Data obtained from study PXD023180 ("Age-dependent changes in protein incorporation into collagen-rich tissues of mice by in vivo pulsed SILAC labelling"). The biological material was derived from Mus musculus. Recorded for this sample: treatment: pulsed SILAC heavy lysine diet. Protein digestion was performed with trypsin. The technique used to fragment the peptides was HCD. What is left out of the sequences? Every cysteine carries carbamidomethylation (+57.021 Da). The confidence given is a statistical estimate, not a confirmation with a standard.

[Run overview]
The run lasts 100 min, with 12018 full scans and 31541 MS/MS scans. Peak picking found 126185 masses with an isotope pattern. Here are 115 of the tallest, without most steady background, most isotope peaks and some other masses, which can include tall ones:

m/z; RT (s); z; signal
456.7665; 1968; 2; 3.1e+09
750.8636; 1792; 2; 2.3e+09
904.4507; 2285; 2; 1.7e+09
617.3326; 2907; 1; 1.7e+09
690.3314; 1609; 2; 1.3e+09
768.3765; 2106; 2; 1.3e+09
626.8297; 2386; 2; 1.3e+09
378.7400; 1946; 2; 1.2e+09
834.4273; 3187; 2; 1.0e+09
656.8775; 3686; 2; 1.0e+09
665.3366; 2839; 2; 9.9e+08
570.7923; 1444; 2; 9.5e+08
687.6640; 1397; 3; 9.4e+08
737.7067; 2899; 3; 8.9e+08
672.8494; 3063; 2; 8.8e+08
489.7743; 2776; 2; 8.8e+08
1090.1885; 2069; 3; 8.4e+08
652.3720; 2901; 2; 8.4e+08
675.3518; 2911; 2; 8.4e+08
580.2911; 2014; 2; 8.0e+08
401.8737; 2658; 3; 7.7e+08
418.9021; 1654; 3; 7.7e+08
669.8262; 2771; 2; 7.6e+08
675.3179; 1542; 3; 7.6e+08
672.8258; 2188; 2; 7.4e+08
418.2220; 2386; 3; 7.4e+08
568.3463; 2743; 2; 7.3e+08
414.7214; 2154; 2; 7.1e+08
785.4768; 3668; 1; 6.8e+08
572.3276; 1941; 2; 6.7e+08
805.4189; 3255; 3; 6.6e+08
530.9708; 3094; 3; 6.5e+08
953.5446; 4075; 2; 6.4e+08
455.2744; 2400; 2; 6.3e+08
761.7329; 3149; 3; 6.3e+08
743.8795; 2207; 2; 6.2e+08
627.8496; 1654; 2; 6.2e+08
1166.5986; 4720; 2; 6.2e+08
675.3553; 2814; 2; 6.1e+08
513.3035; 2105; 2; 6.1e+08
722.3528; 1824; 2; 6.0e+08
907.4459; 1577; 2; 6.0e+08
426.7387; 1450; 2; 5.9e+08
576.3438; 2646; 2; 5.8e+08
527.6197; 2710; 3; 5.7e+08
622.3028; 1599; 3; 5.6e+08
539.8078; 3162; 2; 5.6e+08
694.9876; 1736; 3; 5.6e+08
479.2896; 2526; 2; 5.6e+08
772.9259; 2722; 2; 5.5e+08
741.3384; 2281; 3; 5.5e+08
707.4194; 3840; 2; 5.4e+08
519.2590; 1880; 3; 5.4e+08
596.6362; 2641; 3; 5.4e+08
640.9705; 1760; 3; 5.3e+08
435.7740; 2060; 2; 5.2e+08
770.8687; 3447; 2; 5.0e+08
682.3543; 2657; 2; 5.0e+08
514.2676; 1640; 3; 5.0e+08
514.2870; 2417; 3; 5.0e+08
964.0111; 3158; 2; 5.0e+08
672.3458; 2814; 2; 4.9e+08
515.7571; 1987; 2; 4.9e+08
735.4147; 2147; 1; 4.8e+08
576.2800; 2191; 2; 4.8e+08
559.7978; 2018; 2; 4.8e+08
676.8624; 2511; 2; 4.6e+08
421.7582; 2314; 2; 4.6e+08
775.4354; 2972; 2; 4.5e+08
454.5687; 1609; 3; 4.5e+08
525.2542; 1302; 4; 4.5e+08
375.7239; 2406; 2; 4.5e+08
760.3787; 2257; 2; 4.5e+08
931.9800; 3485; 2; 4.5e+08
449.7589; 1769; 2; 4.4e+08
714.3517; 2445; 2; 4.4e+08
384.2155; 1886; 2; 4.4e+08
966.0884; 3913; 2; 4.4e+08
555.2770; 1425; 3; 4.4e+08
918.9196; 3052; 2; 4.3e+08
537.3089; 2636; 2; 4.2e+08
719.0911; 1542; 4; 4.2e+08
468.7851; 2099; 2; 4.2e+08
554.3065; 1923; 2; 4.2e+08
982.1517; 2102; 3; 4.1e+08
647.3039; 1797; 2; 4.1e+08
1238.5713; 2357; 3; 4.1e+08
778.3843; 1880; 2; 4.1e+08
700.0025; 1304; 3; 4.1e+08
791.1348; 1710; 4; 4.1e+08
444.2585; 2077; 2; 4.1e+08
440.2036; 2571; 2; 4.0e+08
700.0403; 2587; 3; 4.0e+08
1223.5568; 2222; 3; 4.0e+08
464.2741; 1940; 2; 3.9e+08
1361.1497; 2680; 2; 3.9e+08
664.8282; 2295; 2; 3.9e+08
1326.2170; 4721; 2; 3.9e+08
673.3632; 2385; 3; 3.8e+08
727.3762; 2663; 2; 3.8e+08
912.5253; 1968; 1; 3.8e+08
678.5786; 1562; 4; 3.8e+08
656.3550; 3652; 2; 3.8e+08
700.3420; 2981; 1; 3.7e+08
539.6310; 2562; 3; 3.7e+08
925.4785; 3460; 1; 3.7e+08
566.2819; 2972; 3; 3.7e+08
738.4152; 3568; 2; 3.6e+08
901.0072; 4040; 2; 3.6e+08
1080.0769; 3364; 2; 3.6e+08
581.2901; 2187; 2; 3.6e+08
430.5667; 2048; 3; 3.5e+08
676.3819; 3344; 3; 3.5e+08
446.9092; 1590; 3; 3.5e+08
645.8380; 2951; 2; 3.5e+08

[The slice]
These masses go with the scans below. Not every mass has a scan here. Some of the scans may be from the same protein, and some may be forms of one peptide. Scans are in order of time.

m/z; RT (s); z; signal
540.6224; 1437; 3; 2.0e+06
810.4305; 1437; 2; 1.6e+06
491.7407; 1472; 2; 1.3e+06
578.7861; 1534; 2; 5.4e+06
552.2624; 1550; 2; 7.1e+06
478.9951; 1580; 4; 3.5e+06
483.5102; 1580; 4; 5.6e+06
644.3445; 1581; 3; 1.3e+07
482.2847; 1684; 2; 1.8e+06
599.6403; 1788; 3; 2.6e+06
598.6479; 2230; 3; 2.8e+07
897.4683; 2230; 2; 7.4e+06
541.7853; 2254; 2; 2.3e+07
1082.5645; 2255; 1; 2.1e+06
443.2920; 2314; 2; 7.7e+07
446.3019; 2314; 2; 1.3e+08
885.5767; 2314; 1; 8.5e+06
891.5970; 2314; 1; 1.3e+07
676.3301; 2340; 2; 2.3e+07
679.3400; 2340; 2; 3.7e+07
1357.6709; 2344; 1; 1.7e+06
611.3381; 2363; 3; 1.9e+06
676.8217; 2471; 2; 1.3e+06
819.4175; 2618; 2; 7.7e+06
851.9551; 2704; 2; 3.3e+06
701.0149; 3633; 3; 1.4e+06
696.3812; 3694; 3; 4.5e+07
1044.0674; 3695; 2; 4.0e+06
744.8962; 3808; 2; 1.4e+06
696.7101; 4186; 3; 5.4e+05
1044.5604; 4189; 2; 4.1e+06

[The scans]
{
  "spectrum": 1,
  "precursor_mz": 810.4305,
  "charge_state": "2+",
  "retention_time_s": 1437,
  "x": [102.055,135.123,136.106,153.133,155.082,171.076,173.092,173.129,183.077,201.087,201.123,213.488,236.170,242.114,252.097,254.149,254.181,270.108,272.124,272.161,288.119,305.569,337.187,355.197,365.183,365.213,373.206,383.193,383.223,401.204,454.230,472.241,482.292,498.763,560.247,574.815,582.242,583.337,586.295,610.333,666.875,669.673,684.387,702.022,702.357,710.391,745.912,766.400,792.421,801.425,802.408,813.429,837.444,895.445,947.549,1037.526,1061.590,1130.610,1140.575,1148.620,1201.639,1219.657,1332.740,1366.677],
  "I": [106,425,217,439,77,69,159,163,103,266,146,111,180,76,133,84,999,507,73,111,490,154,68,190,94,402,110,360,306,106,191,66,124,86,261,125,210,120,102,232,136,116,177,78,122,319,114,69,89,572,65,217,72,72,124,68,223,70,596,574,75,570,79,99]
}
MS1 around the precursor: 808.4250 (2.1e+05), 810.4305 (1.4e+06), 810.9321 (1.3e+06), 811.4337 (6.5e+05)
Candidate peptides:
- EASLASNK(+6)ETTVETK(+6)	99%
From: Proteoglycan 4 (Prg4, Q9JM99)
Ion assignments: a1 (102.06); y1-18 (135.12); y1-17 (136.11); y1 (153.13); a2 (173.09); internal-SL-28 (173.13); b2-18 (183.08); b2 (201.09); internal-SL (201.12); y2-18 (236.17); internal-ASL-18 (254.15); y2 (254.18); b3-18 (270.11); internal-ASL (272.16); b3 (288.12); y3-18 (365.21); a4 (373.21); b4-18 (383.19); y3 (383.22); b4 (401.20); b5-18 (454.23); b5 (472.24); y4 (482.29); y10^2 (574.82); y5 (583.34); y11^2 (610.33); y12^2 (666.88); y6 (684.39); y13^2 (710.39); y14^2 (745.91); parent-18^2 (801.43); y7 (813.43); y8 (947.55); b10 (1037.53); y9 (1061.59); y10-18 (1130.61); y10 (1148.62); y11-18 (1201.64); y11 (1219.66); y12 (1332.74); b13 (1366.68)

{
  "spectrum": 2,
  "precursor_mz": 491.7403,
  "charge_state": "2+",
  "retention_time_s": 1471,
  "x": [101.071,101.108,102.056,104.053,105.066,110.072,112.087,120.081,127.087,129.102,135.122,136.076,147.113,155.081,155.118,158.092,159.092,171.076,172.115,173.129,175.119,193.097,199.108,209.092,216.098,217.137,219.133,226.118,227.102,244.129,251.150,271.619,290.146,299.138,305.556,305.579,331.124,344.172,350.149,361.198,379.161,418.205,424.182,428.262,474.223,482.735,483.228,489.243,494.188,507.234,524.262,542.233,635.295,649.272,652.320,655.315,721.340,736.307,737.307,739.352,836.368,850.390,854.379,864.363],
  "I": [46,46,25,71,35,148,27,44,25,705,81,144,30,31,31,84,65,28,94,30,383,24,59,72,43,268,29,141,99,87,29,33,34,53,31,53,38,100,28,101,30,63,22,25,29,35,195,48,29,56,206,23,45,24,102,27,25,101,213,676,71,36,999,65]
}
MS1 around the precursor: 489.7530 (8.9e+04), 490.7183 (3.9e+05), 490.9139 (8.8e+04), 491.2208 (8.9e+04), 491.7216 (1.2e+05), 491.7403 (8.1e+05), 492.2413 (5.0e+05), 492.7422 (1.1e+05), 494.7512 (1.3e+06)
Candidate peptides:
- KDSQYWR	99%
From: Proteoglycan 4 (Prg4, Q9JM99)
Ion assignments: imm Q (101.07); a1 (101.11); imm R-17 (112.09); imm Y (136.08); y1-17 (158.09); imm W (159.09); y1 (175.12); internal-SQ (216.10); b2-18 (226.12); b2-17 (227.10); b2 (244.13); internal-DSQ (331.12); y2-17 (344.17); internal-YW (350.15); y2 (361.20); internal-SQY (379.16); parent-18^2 (482.74); parent-17^2 (483.23); internal-DSQY (494.19); y3-17 (507.23); y3 (524.26); y4-17 (635.30); y4 (652.32); y5-18 (721.34); y5 (739.35); y6-18 (836.37); y6 (854.38)

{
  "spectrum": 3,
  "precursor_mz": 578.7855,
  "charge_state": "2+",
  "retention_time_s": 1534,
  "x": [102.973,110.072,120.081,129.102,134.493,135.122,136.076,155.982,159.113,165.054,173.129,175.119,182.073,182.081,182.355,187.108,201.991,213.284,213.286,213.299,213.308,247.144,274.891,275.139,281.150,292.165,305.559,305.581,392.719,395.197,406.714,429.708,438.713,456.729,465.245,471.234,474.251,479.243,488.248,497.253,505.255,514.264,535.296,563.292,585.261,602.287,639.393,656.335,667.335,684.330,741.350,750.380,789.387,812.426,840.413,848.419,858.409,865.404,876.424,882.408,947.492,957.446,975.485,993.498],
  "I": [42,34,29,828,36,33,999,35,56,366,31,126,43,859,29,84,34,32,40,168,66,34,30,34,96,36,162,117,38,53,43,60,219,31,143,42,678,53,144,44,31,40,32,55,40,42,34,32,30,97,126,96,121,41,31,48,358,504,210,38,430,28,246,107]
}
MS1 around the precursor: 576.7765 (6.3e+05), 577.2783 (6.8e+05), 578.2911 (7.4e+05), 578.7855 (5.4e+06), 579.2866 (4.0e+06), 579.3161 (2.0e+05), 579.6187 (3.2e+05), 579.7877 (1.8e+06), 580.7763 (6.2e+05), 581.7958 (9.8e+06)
Candidate peptides:
- YKDRPESVY	99%
From: Proteoglycan 4 (Prg4, Q9JM99)
Ion assignments: imm Y (136.08); internal-SV-28 (159.11); y1 (182.08); internal-SV (187.11); b2-17 (275.14); y2 (281.15); b2 (292.17); b6^2 (395.20); b7-18^2 (429.71); b7^2 (438.71); b8-18^2 (479.24); b8^2 (488.25); y8^2 (497.25); a4 (535.30); b4 (563.29); y6 (750.38); b6 (789.39); a7 (848.42); b7-18 (858.41); y7 (865.40); b7 (876.42); a8 (947.49); b8 (975.49); y8 (993.50)

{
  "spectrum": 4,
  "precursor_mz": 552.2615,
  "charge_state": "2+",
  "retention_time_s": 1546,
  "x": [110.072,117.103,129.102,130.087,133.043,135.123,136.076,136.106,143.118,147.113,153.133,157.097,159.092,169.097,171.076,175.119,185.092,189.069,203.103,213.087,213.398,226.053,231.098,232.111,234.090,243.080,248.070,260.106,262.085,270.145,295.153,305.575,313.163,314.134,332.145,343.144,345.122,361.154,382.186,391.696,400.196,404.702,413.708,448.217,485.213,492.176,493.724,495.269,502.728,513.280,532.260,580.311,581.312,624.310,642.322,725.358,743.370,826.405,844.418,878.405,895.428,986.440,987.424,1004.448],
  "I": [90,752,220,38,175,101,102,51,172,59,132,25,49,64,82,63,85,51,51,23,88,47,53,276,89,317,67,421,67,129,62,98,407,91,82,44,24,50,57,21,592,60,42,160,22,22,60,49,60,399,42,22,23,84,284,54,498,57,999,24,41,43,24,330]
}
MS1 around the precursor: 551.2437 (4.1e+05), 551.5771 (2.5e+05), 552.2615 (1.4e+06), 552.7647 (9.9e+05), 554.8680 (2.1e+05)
Candidate peptides:
- VCTTELSCK(+6)	99%
From: a variant or close relative of Proteoglycan 4 (Prg4, Q9JM99)
Ion assignments: imm C(cam) (133.04); y1-18 (135.12); y1-17 (136.11); y1 (153.13); internal-TT-18 (185.09); internal-TT (203.10); internal-TE-18 (213.09); internal-TE (231.10); a2 (232.11); internal-CT-28 (234.09); internal-SC (248.07); b2 (260.11); internal-CT (262.09); y2-18 (295.15); y2 (313.16); internal-TTE-18 (314.13); internal-TTE (332.15); b3-18 (343.14); b3 (361.15); y3-18 (382.19); y3 (400.20); y7-18^2 (413.71); internal-CTTE (492.18); y8-18^2 (493.72); y4-18 (495.27); y8^2 (502.73); y4 (513.28); y5-18 (624.31); y5 (642.32); y6-18 (725.36); y6 (743.37); y7-18 (826.41); y7 (844.42); y8-18 (986.44); y8-17 (987.42); y8 (1004.45)

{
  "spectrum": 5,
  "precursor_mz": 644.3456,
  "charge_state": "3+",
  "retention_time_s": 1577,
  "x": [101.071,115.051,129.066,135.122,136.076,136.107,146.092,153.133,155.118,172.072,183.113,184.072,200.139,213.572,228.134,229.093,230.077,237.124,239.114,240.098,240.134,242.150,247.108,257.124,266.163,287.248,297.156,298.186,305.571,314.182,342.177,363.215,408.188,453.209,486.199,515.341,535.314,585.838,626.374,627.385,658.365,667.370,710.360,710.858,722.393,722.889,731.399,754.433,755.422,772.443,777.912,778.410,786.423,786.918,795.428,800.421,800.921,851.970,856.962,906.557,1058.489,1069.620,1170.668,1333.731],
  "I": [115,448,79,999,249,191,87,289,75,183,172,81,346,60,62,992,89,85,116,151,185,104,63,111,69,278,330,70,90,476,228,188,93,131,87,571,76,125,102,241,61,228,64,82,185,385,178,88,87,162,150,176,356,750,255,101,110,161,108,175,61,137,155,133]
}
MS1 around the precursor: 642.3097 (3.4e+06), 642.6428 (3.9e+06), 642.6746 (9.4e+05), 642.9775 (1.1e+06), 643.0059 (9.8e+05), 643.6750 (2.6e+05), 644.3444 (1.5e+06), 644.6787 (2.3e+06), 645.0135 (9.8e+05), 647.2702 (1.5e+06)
Candidate peptides:
- GGNIQQYTYK(+6)QEPMK(+6)K(+6)	99%
From: Proteoglycan 4 (Prg4, Q9JM99)
Ion assignments: imm Q (101.07); b2 (115.05); y1-18 (135.12); imm Y (136.08); y1-17 (136.11); y1 (153.13); internal-GN (172.07); internal-NI-28 (200.14); internal-NI (228.13); b3 (229.09); internal-IQ (242.15); internal-QQ (257.12); internal-MK(+6) (266.16); y2 (287.25); internal-YK(+6) (298.19); y5-17^2 (314.18); b4 (342.18); internal-PMK(+6) (363.22); b5-17 (453.21); internal-QEPM (486.20); y4 (515.34); y8^2 (535.31); y9^2 (585.84); y5-18 (626.37); y10-18^2 (658.37); y10^2 (667.37); y11-18^2 (722.39); y11-17^2 (722.89); y11^2 (731.40); y6-18 (754.43); y6-17 (755.42); y6 (772.44); y12-18^2 (786.42); y12-17^2 (786.92); y12^2 (795.43); y13^2 (851.97); y7 (906.56); y8 (1069.62); y9 (1170.67); y10 (1333.73)

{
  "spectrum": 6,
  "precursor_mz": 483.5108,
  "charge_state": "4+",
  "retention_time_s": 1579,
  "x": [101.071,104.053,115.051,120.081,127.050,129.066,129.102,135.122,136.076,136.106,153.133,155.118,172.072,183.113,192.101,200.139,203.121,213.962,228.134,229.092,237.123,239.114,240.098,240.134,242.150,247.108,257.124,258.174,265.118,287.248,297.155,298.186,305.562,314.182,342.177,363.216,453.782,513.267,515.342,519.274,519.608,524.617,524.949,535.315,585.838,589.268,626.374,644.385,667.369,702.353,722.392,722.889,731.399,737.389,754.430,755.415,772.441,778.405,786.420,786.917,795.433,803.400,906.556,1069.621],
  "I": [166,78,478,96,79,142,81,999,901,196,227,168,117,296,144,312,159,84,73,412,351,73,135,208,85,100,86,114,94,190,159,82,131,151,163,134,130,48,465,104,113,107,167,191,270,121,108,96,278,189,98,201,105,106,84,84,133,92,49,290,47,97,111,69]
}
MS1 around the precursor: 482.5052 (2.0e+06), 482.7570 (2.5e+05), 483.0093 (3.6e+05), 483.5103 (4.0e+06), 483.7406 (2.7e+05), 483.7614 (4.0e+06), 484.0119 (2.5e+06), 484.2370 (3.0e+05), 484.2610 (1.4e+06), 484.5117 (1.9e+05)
Same neutral mass as scan 5, at another charge and at about the same time. The peaks in common include scan 5's y6, y7, y8, y8^2, y9^2, y10^2, y11^2 and y12^2.
Candidate peptides:
- GGNIQQYTYK(+6)QEPMK(+6)K(+6)	99%
From: Proteoglycan 4 (Prg4, Q9JM99)
Ion assignments: imm Q (101.07); imm M (104.05); b2 (115.05); y1-18 (135.12); imm Y (136.08); y1-17 (136.11); y1 (153.13); internal-GN (172.07); internal-NI-28 (200.14); internal-NI (228.13); b3 (229.09); internal-YT-28 (237.12); internal-IQ (242.15); internal-YT-18 (247.11); internal-QQ (257.12); y4^2 (258.17); internal-YT (265.12); y2 (287.25); internal-YK(+6) (298.19); y5-17^2 (314.18); b4 (342.18); internal-PMK(+6) (363.22); y7^2 (453.78); y4 (515.34); y8^2 (535.32); y9^2 (585.84); y5-18 (626.37); y5 (644.39); y10^2 (667.37); y11-18^2 (722.39); y11-17^2 (722.89); y11^2 (731.40); y6-18 (754.43); y6-17 (755.42); y6 (772.44); y12-18^2 (786.42); y12-17^2 (786.92); y12^2 (795.43); y7 (906.56); y8 (1069.62)

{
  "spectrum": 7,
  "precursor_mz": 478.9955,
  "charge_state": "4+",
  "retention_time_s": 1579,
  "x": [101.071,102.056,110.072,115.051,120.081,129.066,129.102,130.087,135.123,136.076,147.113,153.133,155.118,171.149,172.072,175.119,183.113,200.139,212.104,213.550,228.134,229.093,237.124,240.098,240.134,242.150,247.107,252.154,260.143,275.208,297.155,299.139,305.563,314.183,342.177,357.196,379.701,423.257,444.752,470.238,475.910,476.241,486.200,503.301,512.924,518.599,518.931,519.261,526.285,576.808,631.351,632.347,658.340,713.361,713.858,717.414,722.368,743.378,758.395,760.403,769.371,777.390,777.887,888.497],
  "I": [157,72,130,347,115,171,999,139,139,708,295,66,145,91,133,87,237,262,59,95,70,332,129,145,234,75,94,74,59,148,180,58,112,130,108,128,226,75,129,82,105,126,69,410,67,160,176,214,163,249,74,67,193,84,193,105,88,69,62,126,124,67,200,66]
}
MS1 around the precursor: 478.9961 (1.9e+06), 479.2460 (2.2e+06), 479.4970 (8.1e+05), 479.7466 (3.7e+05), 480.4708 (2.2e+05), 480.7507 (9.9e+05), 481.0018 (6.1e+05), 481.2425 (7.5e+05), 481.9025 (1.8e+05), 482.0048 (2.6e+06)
Relative to scan 6, this peptide measures about 18.06 Da lighter. Shared peaks include scan 6's b2, b3 and b4. Shifted by that mass, divided by the ion's charge: scan 6's y7 to 888.50, y7^2 to 444.75, y8^2 to 526.29, y9^2 to 576.81, y10^2 to 658.34.
Candidate peptides:
- GGNIQQYTYKQEPMKK	99%
From: Proteoglycan 4 (Prg4, Q9JM99)
Ion assignments: imm Q (101.07); imm E (102.06); b2 (115.05); y1-18 (129.10); y1-17 (130.09); imm Y (136.08); y1 (147.11); internal-GN (172.07); internal-NI-28 (200.14); internal-NI (228.13); b3 (229.09); internal-IQ (242.15); y4^2 (252.15); internal-MK (260.14); y2 (275.21); a4 (314.18); b4 (342.18); internal-PMK (357.20); y7^2 (444.75); b5 (470.24); internal-QEPM (486.20); y4 (503.30); y8^2 (526.29); y9^2 (576.81); y5 (632.35); y10^2 (658.34); y11-18^2 (713.36); y11-17^2 (713.86); y11^2 (722.37); y6-17 (743.38); y6 (760.40); y12-18^2 (777.39); y12-17^2 (777.89); y7 (888.50)

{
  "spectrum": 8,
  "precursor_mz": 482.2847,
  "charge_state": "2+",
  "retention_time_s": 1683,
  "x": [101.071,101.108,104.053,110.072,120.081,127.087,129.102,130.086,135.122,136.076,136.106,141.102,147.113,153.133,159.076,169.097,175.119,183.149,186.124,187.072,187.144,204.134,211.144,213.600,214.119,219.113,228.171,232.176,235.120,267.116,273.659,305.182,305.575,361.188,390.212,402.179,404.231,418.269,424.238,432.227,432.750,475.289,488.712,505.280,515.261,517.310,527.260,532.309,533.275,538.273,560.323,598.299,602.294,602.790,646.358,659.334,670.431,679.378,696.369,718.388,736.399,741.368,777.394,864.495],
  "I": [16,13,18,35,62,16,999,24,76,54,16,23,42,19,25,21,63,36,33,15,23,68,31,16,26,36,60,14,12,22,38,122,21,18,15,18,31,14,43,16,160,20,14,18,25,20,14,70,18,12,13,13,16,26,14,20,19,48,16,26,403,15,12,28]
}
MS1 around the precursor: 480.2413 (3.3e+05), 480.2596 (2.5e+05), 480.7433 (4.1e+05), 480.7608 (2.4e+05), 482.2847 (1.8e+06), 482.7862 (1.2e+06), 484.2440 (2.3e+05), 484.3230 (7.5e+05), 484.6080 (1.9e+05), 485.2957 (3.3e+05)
Candidate peptides:
- VKGFGGLTGK	99%
From: Proteoglycan 4 (Prg4, Q9JM99)
Ion assignments: imm K (101.11); imm F (120.08); y1-18 (129.10); y1-17 (130.09); y1 (147.11); y2-18 (186.12); y2 (204.13); b2-17 (211.14); b2 (228.17); b6^2 (273.66); y3 (305.18); internal-KGFG (390.21); y4 (418.27); y9-17^2 (424.24); y9^2 (432.75); y5 (475.29); y6 (532.31); y7 (679.38); y8-18 (718.39); y8 (736.40); y9 (864.50)

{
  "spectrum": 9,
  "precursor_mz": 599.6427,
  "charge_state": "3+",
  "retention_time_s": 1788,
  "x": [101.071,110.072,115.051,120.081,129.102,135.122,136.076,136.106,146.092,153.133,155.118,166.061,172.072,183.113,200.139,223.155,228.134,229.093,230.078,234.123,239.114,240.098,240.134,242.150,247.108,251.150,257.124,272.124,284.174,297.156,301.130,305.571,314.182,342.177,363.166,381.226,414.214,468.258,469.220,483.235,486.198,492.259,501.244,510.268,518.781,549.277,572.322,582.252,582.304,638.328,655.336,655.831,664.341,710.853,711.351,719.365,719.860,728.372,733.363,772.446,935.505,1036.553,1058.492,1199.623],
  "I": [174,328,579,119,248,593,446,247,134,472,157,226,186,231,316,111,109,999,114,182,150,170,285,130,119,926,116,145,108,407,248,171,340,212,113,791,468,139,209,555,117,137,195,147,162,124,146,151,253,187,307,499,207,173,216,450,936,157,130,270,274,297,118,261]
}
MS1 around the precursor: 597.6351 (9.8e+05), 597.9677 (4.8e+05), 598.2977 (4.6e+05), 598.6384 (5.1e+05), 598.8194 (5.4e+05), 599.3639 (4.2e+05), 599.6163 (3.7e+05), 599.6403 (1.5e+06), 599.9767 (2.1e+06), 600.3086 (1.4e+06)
Relative to scan 6, this peptide measures about 134.11 Da lighter. Recurring here: that scan's b2, b3, b4 and y1. Moved by the same mass: that scan's y4 to 381.23 (y3 here), y5 to 510.27 (y4 here), y6 to 638.33 (y5 here), y7 to 772.45 (y6 here), y8 to 935.51 (y7 here).
Candidate peptides:
- GGNIQQYTYK(+6)QEPMK(+6)	90%
From: Proteoglycan 4 (Prg4, Q9JM99)
Ion assignments: imm Q (101.07); b2 (115.05); y1-18 (135.12); imm Y (136.08); y1-17 (136.11); y1 (153.13); internal-GN (172.07); internal-NI-28 (200.14); internal-NI (228.13); b3 (229.09); internal-IQ (242.15); internal-QQ (257.12); y2 (284.17); a4 (314.18); b4 (342.18); y3 (381.23); y7^2 (468.26); internal-QEPM (486.20); y4-18 (492.26); y4 (510.27); y8^2 (518.78); y5 (638.33); y10-18^2 (655.34); y10-17^2 (655.83); y10^2 (664.34); y11-18^2 (719.37); y11-17^2 (719.86); y11^2 (728.37); y6 (772.45); y7 (935.51); y8 (1036.55); y9 (1199.62)

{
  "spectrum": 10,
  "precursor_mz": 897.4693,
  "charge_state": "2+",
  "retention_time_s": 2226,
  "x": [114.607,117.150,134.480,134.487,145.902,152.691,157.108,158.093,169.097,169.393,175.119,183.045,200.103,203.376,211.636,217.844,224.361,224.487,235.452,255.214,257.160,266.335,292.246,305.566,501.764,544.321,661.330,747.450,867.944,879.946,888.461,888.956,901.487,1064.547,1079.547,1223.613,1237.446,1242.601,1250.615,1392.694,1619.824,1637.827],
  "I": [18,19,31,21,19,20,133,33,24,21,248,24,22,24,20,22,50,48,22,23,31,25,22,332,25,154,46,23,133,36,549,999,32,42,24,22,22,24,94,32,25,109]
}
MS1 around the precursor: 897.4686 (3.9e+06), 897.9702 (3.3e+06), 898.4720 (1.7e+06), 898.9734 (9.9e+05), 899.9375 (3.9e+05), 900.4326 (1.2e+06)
Candidate peptides:
- RPAINYSVYGEAAQVR	99%
From: Proteoglycan 4 (Prg4, Q9JM99)
Ion assignments: y1-18 (157.11); y1-17 (158.09); internal-PA (169.10); y1 (175.12); internal-AQ (200.10); y2-17 (257.16); y5 (544.32); b12^2 (661.33); parent-18^2 (888.46); parent-17^2 (888.96); b8 (901.49); b9 (1064.55); y10 (1079.55); y11 (1242.60); b11 (1250.62); b13 (1392.69); b15 (1619.82); y15 (1637.83)

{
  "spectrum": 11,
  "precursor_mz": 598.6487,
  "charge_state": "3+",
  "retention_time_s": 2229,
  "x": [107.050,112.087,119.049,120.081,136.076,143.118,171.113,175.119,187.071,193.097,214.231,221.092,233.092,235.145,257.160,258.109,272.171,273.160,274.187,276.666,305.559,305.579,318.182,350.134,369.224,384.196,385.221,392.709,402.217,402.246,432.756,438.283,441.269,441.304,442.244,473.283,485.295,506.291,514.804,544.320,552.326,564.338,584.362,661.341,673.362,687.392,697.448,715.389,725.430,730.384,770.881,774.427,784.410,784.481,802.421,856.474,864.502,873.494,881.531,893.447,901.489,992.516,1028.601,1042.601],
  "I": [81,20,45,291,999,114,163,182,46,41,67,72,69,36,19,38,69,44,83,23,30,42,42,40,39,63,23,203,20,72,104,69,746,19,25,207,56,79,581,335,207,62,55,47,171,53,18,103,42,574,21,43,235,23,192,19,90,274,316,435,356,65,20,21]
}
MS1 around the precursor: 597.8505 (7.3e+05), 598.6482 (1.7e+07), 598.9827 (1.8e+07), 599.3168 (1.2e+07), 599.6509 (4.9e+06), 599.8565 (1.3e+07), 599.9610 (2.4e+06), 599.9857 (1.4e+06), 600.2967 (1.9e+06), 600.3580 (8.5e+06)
The same neutral mass as scan 10, in a different charge state and at about the same time. Recurring here: that scan's b8, y1 and y5.
Candidate peptides:
- RPAINYSVYGEAAQVR	99%
From: Proteoglycan 4 (Prg4, Q9JM99)
Ion assignments: imm R-17 (112.09); imm Y (136.08); y1 (175.12); internal-GE (187.07); internal-YG-28 (193.10); internal-YG (221.09); y2-17 (257.16); internal-GEA (258.11); y2 (274.19); b5^2 (276.67); internal-YGE (350.13); y3-17 (385.22); b7-18^2 (392.71); y3 (402.25); b4 (438.28); b8-18^2 (442.24); y4 (473.28); y5 (544.32); b5 (552.33); y6 (673.36); a6 (687.39); b6 (715.39); y7 (730.38); a7 (774.43); b7-18 (784.41); b7 (802.42); a8 (873.49); y8 (893.45); b8 (901.49); y9 (992.52)

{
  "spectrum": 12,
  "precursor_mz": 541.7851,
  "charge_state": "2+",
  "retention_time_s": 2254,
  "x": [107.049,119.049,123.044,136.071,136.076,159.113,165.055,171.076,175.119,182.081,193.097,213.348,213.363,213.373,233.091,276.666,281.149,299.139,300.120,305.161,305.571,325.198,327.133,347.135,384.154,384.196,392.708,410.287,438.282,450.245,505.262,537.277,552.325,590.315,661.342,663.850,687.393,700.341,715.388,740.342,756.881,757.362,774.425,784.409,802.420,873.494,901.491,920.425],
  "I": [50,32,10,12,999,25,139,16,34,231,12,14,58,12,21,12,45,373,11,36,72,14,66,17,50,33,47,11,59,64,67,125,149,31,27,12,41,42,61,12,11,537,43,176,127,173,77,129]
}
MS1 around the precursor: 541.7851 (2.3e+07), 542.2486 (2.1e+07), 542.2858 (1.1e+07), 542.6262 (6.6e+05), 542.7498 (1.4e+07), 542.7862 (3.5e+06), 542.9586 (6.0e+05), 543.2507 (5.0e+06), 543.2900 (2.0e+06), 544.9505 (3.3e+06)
Compared with scan 11, this peptide measures about 711.37 Da lighter. Recurring here: that scan's b4, b5, b5^2, b6, b7 and b8. Shifted by that mass: scan 11's y8 to 182.08 (y1 here), y9 to 281.15 (y2 here).
Candidate peptides:
- RPAINYSVY	99%
From: Proteoglycan 4 (Prg4, Q9JM99)
Ion assignments: imm Y (136.08); y1 (182.08); b5^2 (276.67); y2 (281.15); b3 (325.20); b7-18^2 (392.71); a4 (410.29); b4 (438.28); b5 (552.33); a6 (687.39); b6 (715.39); a7 (774.43); b7-18 (784.41); b7 (802.42); a8 (873.49); b8 (901.49)

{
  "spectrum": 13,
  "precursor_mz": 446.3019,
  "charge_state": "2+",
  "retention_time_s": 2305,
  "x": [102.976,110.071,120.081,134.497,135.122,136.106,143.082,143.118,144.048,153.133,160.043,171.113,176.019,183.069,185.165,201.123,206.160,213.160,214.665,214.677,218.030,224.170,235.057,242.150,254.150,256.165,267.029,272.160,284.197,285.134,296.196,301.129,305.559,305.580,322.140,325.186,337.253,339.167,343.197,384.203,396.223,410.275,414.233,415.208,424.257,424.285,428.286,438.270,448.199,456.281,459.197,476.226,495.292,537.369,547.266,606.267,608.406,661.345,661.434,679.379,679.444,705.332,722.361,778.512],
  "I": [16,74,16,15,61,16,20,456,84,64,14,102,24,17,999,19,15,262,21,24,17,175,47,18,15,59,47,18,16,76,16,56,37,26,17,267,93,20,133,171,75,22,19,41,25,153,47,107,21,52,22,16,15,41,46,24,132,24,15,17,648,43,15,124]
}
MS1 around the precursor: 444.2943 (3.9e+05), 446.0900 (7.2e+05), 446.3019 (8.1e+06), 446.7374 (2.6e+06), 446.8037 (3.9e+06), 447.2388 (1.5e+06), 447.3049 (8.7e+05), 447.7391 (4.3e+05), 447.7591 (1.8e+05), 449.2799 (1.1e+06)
Candidate peptides:
- IVAALSIAK(+6)	99%
From: Proteoglycan 4 (Prg4, Q9JM99)
Ion assignments: y1-18 (135.12); y1-17 (136.11); internal-AA (143.08); internal-VA-28 (143.12); y1 (153.13); internal-VA (171.11); a2 (185.17); internal-LS (201.12); y2-18 (206.16); b2 (213.16); y2 (224.17); internal-VAA (242.15); internal-ALS-18 (254.15); internal-AAL (256.17); internal-ALS (272.16); b3 (284.20); y6-17^2 (296.20); y3 (337.25); internal-AALS (343.20); y4 (424.29); y5 (537.37); y6 (608.41); y7-18 (661.43); y7 (679.44); y8 (778.51)

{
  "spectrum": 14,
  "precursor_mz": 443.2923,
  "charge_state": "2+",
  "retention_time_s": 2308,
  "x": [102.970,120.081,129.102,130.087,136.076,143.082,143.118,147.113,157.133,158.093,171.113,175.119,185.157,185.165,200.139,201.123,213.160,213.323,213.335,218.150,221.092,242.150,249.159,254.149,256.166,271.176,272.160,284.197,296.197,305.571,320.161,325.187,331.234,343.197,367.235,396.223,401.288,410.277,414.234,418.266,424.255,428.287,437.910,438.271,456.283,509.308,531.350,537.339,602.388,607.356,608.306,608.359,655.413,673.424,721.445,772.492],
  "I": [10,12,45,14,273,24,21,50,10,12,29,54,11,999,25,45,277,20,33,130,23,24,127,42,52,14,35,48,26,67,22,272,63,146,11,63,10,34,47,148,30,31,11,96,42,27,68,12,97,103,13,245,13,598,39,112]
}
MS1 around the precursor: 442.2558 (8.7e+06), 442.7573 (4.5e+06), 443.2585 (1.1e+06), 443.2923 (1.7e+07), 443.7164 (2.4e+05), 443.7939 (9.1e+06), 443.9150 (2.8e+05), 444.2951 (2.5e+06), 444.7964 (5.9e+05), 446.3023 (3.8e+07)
Against scan 13, this peptide measures about 6.02 Da lighter. Recurring here: that scan's b2 and b3. Shifted by that mass: scan 13's y1 to 147.11, y2 to 218.15, y3 to 331.23, y4 to 418.27, y5 to 531.35.
Candidate peptides:
- IVAALSIAK	99%
From: Proteoglycan 4 (Prg4, Q9JM99)
Ion assignments: y1-18 (129.10); y1-17 (130.09); internal-AA (143.08); internal-VA-28 (143.12); y1 (147.11); internal-VA (171.11); a2 (185.17); y2-18 (200.14); y2-17 (201.12); b2 (213.16); y2 (218.15); internal-VAA (242.15); internal-ALS-18 (254.15); internal-AAL (256.17); internal-ALS (272.16); b3 (284.20); y3 (331.23); internal-AALS (343.20); y4 (418.27); y5 (531.35); b6-18 (537.34); y6 (602.39); y7-18 (655.41); y7 (673.42); y8 (772.49)

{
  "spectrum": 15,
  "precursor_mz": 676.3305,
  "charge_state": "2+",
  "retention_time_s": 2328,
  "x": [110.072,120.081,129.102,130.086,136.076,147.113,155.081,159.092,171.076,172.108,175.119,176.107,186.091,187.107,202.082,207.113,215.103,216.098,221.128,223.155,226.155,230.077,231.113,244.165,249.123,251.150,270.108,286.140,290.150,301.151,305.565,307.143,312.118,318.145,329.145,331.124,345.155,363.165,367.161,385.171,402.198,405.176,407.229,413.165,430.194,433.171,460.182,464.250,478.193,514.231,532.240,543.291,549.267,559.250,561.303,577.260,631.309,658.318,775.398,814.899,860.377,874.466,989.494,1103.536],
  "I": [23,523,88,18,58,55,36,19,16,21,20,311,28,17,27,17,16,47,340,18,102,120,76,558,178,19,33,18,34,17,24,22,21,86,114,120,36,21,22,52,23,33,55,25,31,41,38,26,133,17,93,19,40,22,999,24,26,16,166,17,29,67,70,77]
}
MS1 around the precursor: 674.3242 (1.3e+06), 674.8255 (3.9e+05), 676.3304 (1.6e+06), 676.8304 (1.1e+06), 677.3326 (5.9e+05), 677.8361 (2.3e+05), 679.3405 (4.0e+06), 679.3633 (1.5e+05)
Candidate peptides:
- FTNDVVDPGYPK	99%
From: Proteoglycan 4 (Prg4, Q9JM99)
Ion assignments: imm F (120.08); y1-18 (129.10); y1-17 (130.09); imm Y (136.08); y1 (147.11); internal-PG (155.08); internal-DV-28 (187.11); internal-ND-28 (202.08); internal-DV (215.10); internal-TN (216.10); a2 (221.13); y2-18 (226.16); internal-ND (230.08); b2-18 (231.11); y2 (244.17); b2 (249.12); internal-DPG (270.11); internal-PGY (318.15); internal-NDV (329.15); internal-TND (331.12); b3-18 (345.16); b3 (363.17); y3 (407.23); internal-TNDV (430.19); internal-DPGY (433.17); b4-18 (460.18); y4 (464.25); b4 (478.19); a5 (549.27); b5-18 (559.25); y5 (561.30); b5 (577.26); b6-18 (658.32); y7 (775.40); y8 (874.47); y9 (989.49); y10 (1103.54)

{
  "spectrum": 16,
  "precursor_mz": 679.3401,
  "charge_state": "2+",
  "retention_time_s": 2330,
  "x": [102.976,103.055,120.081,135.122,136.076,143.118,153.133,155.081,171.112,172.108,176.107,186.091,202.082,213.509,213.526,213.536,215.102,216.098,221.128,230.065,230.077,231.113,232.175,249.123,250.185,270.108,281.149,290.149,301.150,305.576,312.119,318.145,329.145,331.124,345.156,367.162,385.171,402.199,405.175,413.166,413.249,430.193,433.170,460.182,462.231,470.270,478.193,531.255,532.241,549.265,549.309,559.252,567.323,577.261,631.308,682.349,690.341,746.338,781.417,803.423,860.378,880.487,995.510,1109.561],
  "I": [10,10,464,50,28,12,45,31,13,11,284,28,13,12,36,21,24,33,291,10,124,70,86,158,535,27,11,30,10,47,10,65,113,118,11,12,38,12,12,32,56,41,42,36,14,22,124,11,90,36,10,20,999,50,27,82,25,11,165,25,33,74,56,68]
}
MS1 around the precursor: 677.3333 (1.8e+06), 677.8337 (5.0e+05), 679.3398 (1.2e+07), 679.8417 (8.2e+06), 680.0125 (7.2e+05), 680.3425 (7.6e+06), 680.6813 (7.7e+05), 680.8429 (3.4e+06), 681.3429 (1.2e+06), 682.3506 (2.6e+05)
Compared with scan 15, the neutral mass is about 6.02 Da heavier. Shared peaks include that scan's b2, b4 and b5. Shifted by that mass: scan 15's y1 to 153.13, y2 to 250.19, y3 to 413.25, y4 to 470.27, y5 to 567.32.
Candidate peptides:
- FTNDVVDPGYPK(+6)	99%
From: Proteoglycan 4 (Prg4, Q9JM99)
Ion assignments: imm F (120.08); y1-18 (135.12); imm Y (136.08); y1 (153.13); internal-PG (155.08); internal-ND-28 (202.08); internal-DV (215.10); internal-TN (216.10); a2 (221.13); internal-ND (230.08); b2-18 (231.11); y2-18 (232.18); b2 (249.12); y2 (250.19); internal-DPG (270.11); internal-PGY (318.15); internal-NDV (329.15); internal-TND (331.12); b3-18 (345.16); y3 (413.25); internal-TNDV (430.19); internal-DPGY (433.17); b4-18 (460.18); y4 (470.27); b4 (478.19); a5 (549.27); b5-18 (559.25); y5 (567.32); b5 (577.26); y6 (682.35); y7 (781.42); y8 (880.49); y9 (995.51); y10 (1109.56)

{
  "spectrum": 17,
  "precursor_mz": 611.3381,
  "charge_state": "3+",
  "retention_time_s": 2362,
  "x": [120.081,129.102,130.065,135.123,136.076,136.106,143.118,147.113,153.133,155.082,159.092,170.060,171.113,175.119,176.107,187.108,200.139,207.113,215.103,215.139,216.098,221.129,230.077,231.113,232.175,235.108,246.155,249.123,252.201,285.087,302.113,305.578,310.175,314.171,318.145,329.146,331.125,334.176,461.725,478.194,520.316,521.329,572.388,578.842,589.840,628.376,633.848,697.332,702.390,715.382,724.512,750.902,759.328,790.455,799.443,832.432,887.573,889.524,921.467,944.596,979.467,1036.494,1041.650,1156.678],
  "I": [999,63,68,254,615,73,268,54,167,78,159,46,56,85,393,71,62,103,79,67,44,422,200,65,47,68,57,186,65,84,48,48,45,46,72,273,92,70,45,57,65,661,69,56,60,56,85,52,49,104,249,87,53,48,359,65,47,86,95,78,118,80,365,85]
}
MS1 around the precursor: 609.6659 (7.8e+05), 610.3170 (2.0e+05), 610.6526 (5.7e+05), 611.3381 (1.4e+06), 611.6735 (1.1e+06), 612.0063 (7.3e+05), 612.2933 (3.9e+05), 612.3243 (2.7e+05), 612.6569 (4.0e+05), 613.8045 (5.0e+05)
Against scan 16, the neutral mass is about 474.33 Da heavier. Recurring here: that scan's b2, b4 and y1. Shifted by that mass: that scan's y2 to 724.51 (y6 here), y3 to 887.57 (y7 here), y4 to 944.60 (y8 here), y5 to 1041.65 (y9 here), y6 to 1156.68 (y10 here).
Candidate peptides:
- FTNDVVDPGYPK(+6)QIVK(+6)	99%
From: Proteoglycan 4 (Prg4, Q9JM99)
Ion assignments: imm F (120.08); y1-18 (135.12); imm Y (136.08); y1-17 (136.11); y1 (153.13); internal-PG (155.08); internal-DV-28 (187.11); internal-DV (215.10); internal-TN (216.10); a2 (221.13); internal-ND (230.08); b2-18 (231.11); internal-PK(+6) (232.18); b2 (249.12); y2 (252.20); internal-DVV (314.17); internal-PGY (318.15); internal-NDV (329.15); internal-TND (331.13); b4 (478.19); y9^2 (521.33); internal-PK(+6)QIV (572.39); y10^2 (578.84); y11^2 (628.38); y6 (724.51); y7 (887.57); y8 (944.60); y9 (1041.65); y10 (1156.68)

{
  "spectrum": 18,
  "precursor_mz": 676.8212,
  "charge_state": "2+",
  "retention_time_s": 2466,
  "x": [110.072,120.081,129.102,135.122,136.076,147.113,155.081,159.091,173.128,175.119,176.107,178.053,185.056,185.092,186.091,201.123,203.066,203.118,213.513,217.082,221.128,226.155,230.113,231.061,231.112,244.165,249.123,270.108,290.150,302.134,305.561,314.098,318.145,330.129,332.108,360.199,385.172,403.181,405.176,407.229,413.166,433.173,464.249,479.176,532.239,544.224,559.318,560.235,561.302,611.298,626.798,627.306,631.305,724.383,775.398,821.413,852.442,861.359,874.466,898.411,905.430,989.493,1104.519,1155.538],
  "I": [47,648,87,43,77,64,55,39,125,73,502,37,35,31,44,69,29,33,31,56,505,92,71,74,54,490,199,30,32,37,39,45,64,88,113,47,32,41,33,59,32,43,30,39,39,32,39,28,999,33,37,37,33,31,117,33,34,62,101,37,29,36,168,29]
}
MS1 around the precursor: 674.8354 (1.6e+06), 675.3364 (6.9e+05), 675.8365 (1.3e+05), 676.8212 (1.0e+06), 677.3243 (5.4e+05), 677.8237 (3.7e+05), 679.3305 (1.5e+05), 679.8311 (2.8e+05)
Against scan 15, the neutral mass is about 0.98 Da heavier. The peaks in common include scan 15's y1, y2, y3, y4, y5, y7, y8 and y9. Moved by the same mass: scan 15's b4 to 479.18, y10 to 1104.52.
Candidate peptides:
- FTN(deam)DVVDPGYPK	99%
From: Proteoglycan 4 (Prg4, Q9JM99)
Ion assignments: imm F (120.08); y1-18 (129.10); imm Y (136.08); y1 (147.11); internal-PG (155.08); internal-N(deam)D-28 (203.07); internal-TN(deam) (217.08); a2 (221.13); y2-18 (226.16); internal-N(deam)D (231.06); b2-18 (231.11); y2 (244.17); b2 (249.12); internal-DPG (270.11); internal-TN(deam)D-18 (314.10); internal-PGY (318.15); internal-N(deam)DV (330.13); internal-TN(deam)D (332.11); y3 (407.23); internal-DPGY (433.17); y4 (464.25); b4 (479.18); b5-18 (560.24); y5 (561.30); y7 (775.40); y8 (874.47); y9 (989.49); y10 (1104.52)

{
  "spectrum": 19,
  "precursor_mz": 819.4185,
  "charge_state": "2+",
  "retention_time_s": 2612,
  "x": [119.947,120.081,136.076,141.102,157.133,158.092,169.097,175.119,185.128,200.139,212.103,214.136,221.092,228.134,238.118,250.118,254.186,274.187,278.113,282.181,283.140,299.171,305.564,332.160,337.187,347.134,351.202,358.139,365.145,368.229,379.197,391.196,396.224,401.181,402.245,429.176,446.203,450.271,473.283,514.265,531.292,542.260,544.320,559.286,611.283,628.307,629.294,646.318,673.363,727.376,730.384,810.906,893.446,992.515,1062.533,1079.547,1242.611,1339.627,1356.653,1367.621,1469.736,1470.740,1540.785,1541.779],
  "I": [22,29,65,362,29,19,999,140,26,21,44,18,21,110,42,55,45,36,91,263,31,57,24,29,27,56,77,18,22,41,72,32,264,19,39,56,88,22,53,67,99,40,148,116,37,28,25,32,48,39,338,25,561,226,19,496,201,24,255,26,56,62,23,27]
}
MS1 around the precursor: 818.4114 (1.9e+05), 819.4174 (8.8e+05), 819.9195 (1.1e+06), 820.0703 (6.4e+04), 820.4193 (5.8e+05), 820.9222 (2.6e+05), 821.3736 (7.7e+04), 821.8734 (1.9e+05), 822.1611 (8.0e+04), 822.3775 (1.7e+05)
Against scan 10, the neutral mass is about 156.10 Da lighter. Recurring here: scan 10's y1, y5, y10 and y11.
Candidate peptides:
- PAINYSVYGEAAQVR	99%
From: Proteoglycan 4 (Prg4, Q9JM99)
Ion assignments: imm Y (136.08); a2 (141.10); internal-AI-28 (157.13); y1-17 (158.09); b2 (169.10); y1 (175.12); internal-AI (185.13); internal-IN-28 (200.14); internal-YG (221.09); internal-IN (228.13); internal-NY-28 (250.12); a3 (254.19); y2 (274.19); internal-NY (278.11); b3 (282.18); internal-AIN (299.17); internal-NYS-18 (347.13); internal-NYS (365.15); a4 (368.23); b4-17 (379.20); internal-INY (391.20); b4 (396.22); y3 (402.25); y4 (473.28); a5 (531.29); b5-17 (542.26); y5 (544.32); b5 (559.29); b6-18 (628.31); b6-17 (629.29); b6 (646.32); y6 (673.36); b7-18 (727.38); y7 (730.38); parent-17^2 (810.91); y8 (893.45); y9 (992.52); y10 (1079.55); y11 (1242.61); y12-17 (1339.63); y12 (1356.65); y13 (1469.74); y13 isotope (1470.74); y14 (1540.79); y14 isotope (1541.78)

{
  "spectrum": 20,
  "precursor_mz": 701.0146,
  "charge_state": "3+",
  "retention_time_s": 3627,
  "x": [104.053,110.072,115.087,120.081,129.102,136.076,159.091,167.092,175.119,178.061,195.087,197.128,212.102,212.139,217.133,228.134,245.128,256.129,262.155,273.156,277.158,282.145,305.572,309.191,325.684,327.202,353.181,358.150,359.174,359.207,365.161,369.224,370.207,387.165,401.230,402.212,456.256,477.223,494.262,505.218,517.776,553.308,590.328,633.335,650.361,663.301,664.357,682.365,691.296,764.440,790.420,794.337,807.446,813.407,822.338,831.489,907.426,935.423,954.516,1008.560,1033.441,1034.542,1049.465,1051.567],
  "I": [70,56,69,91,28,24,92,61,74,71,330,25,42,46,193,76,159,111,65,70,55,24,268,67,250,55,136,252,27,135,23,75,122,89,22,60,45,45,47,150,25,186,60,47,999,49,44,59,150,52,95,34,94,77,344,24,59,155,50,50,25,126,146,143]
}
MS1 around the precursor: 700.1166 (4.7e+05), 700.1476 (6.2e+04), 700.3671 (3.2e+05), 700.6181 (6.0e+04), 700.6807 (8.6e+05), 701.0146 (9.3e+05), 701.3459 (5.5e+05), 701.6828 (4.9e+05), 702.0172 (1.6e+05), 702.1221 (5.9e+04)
Candidate peptides:
- GHYFWMLN(deam)PFRPPSPPR isolated at M+1	75%
- GHYFWMLNPFRPPSPPR isolated at M+2	15%
Either deamidation, or the instrument picked a heavier isotope.
From: Proteoglycan 4 (Prg4, Q9JM99)
Ion assignments (best match): imm M (104.05); imm H (110.07); imm F (120.08); imm Y (136.08); imm W (159.09); a2 (167.09); y1 (175.12); b2 (195.09); internal-ML-28 (217.13); internal-ML (245.13); y5^2 (277.16); internal-PPS (282.15); y6^2 (325.68); b3 (358.15); y3 (369.22); internal-PFR (401.23); y4 (456.26); a4 (477.22); b4 (505.22); y5 (553.31); y6-17 (633.34); y6 (650.36); a5 (663.30); internal-PFRPPS (682.37); b5 (691.30); a6 (794.34); b6 (822.34); a7 (907.43); b7 (935.42)

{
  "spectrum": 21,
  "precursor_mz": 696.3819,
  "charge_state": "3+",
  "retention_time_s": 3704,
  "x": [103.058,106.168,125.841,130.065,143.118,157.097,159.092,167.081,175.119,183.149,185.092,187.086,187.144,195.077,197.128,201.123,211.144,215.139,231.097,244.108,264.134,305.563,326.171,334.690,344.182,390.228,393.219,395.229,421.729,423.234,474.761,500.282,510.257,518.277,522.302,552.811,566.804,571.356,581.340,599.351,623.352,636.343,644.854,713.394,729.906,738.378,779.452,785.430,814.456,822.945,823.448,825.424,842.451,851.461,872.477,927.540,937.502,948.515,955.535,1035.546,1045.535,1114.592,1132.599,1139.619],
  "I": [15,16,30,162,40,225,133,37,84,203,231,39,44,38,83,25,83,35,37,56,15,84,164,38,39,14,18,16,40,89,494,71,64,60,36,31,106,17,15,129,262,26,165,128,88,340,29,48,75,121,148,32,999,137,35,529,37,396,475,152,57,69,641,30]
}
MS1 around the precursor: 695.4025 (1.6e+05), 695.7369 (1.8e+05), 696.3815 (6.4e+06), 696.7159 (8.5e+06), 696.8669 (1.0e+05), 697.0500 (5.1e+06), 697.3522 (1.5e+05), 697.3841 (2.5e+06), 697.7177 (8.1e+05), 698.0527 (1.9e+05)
Candidate peptides:
- RITEVWGIPSPIDTVFTR	99%
From: Proteoglycan 4 (Prg4, Q9JM99)
Ion assignments: internal-PS-28 (157.10); imm W (159.09); internal-PS-18 (167.08); y1 (175.12); internal-IP-28 (183.15); internal-PS (185.09); internal-IT-28 (187.14); internal-IT-18 (197.13); internal-TV (201.12); internal-IP (211.14); internal-IT (215.14); internal-TE (231.10); internal-WG (244.11); internal-PID (326.17); internal-ITE (344.18); b6^2 (393.22); internal-IPSP (395.23); b7^2 (421.73); y3 (423.23); y8^2 (474.76); b4 (500.28); internal-PSPID (510.26); y9^2 (518.28); y4 (522.30); y10^2 (566.80); a5 (571.36); b5-18 (581.34); b5 (599.35); y5 (623.35); y6 (738.38); b6 (785.43); a7 (814.46); b7-17 (825.42); b7 (842.45); y7 (851.46); a8 (927.54); y8 (948.52); b8 (955.54); y9 (1035.55); y10-18 (1114.59); y10 (1132.60); b10 (1139.62)

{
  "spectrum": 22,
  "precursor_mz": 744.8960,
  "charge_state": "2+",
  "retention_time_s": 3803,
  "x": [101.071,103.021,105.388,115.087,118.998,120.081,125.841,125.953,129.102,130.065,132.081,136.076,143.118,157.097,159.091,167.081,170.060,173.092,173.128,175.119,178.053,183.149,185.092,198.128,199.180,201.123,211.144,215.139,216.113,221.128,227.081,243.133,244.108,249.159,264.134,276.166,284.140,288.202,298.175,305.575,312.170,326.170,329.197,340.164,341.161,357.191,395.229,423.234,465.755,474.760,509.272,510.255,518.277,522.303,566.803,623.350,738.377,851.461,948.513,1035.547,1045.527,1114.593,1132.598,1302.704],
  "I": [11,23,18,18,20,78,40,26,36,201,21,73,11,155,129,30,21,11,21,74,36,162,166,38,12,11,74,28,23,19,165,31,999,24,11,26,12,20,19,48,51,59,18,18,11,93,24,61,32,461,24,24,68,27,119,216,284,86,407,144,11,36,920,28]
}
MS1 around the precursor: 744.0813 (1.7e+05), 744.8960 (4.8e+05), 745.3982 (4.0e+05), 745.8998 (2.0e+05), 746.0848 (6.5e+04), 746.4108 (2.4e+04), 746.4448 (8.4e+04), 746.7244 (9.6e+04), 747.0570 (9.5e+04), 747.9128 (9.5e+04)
Against scan 21, the neutral mass is about 598.35 Da lighter. Recurring here: scan 21's y6, y7, y8, y8^2, y9, y9^2, y10 and y10^2. Shifted by that mass: scan 21's b7 to 244.11 (b2 here), b8 to 357.19 (b3 here).
Candidate peptides:
- WGIPSPIDTVFTR	99%
From: Proteoglycan 4 (Prg4, Q9JM99)
Ion assignments: imm F (120.08); internal-PS-28 (157.10); imm W (159.09); internal-PS-18 (167.08); internal-TV-28 (173.13); y1 (175.12); internal-IP-28 (183.15); internal-PS (185.09); internal-TV (201.12); internal-IP (211.14); a2 (216.11); b2 (244.11); y2 (276.17); internal-IPS (298.18); internal-PID (326.17); a3 (329.20); b3 (357.19); internal-IPSP (395.23); y3 (423.23); y8-18^2 (465.76); y8^2 (474.76); y9-18^2 (509.27); internal-PSPID (510.26); y9^2 (518.28); y4 (522.30); y10^2 (566.80); y5 (623.35); y6 (738.38); y7 (851.46); y8 (948.51); y9 (1035.55); y10-18 (1114.59); y10 (1132.60); y12 (1302.70)

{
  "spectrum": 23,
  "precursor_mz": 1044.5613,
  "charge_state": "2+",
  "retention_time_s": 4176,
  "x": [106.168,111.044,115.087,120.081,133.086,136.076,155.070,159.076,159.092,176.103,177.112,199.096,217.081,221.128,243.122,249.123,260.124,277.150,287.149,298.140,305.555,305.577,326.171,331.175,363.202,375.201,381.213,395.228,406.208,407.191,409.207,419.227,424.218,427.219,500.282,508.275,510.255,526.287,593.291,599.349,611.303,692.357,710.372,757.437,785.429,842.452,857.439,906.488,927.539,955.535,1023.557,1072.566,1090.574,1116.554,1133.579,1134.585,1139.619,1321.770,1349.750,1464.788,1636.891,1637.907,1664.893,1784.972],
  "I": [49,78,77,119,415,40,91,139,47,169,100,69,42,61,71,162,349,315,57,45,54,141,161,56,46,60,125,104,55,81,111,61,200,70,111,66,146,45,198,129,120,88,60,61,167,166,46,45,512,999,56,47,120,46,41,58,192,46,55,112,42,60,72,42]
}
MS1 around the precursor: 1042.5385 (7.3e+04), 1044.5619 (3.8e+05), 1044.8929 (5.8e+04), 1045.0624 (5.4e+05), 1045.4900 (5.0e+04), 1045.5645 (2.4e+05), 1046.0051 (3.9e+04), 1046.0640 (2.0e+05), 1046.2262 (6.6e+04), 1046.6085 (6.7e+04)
Compared with scan 21, this peptide measures about 0.98 Da heavier. The peaks in common include scan 21's b4, b5, b6, b7, b8 and b10. Moved by the same mass: that scan's y1 to 176.10, y3 to 424.22, y10 to 1133.58.
Candidate peptides:
- RITEVWGIPSPIDTVFTR(cit)	90%
From: Proteoglycan 4 (Prg4, Q9JM99)
Ion assignments: imm F (120.08); y1-17 (159.08); imm W (159.09); y1 (176.10); internal-DT (217.08); internal-FT-28 (221.13); internal-FT (249.12); y2-17 (260.12); y2 (277.15); internal-PID (326.17); internal-IPSP (395.23); y3-18 (406.21); y3-17 (407.19); y3 (424.22); internal-PIDT (427.22); b4 (500.28); y9-17^2 (510.26); internal-PIDTV (526.29); b5 (599.35); internal-PSPIDT (611.30); a6 (757.44); b6 (785.43); b7 (842.45); b16^2 (906.49); a8 (927.54); b8 (955.54); y10-17 (1116.55); y10 (1133.58); b10 (1139.62); a12 (1321.77); b12 (1349.75); b13 (1464.79); a15 (1636.89); a15 isotope (1637.91); b15 (1664.89)

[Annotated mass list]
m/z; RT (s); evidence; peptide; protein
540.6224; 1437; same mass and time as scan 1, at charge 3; EASLASNK(+6)ETTVETK(+6); Prg4
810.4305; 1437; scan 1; EASLASNK(+6)ETTVETK(+6); Prg4
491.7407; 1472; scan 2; KDSQYWR; Prg4
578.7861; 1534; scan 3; YKDRPESVY; Prg4
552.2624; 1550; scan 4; VCTTELSCK(+6); a variant or close relative of Prg4
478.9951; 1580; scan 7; GGNIQQYTYKQEPMKK; Prg4
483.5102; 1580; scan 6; GGNIQQYTYK(+6)QEPMK(+6)K(+6); Prg4
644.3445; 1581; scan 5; GGNIQQYTYK(+6)QEPMK(+6)K(+6); Prg4
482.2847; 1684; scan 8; VKGFGGLTGK; Prg4
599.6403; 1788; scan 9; GGNIQQYTYK(+6)QEPMK(+6); Prg4
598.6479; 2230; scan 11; RPAINYSVYGEAAQVR; Prg4
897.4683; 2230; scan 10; RPAINYSVYGEAAQVR; Prg4
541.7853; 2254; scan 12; RPAINYSVY; Prg4
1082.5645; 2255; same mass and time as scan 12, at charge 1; RPAINYSVY; Prg4
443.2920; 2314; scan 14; IVAALSIAK; Prg4
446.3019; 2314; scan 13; IVAALSIAK(+6); Prg4
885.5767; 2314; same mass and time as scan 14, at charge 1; IVAALSIAK; Prg4
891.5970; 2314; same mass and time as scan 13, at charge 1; IVAALSIAK(+6); Prg4
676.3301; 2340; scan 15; FTNDVVDPGYPK; Prg4
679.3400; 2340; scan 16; FTNDVVDPGYPK(+6); Prg4
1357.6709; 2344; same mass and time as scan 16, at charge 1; FTNDVVDPGYPK(+6); Prg4
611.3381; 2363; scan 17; FTNDVVDPGYPK(+6)QIVK(+6); Prg4
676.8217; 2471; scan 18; FTN(deam)DVVDPGYPK; Prg4
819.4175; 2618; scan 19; PAINYSVYGEAAQVR; Prg4
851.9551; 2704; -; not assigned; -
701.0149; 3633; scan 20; GHYFWMLN(deam)PFRPPSPPR isolated at M+1 (uncertain); Prg4
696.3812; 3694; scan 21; RITEVWGIPSPIDTVFTR; Prg4
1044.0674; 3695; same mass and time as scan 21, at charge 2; RITEVWGIPSPIDTVFTR; Prg4
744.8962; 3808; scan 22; WGIPSPIDTVFTR; Prg4
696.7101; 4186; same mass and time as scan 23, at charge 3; RITEVWGIPSPIDTVFTR(cit); Prg4
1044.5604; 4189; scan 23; RITEVWGIPSPIDTVFTR(cit); Prg4

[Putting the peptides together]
- Scans 1, 2, 3, 4, 5, 6, 7, 8, 9, 10, 11, 12, 13, 14, 15, 16, 17, 18, 19, 20, 21, 22 and 23: 16 peptides of Proteoglycan 4 (Prg4, Q9JM99) or of its close relatives.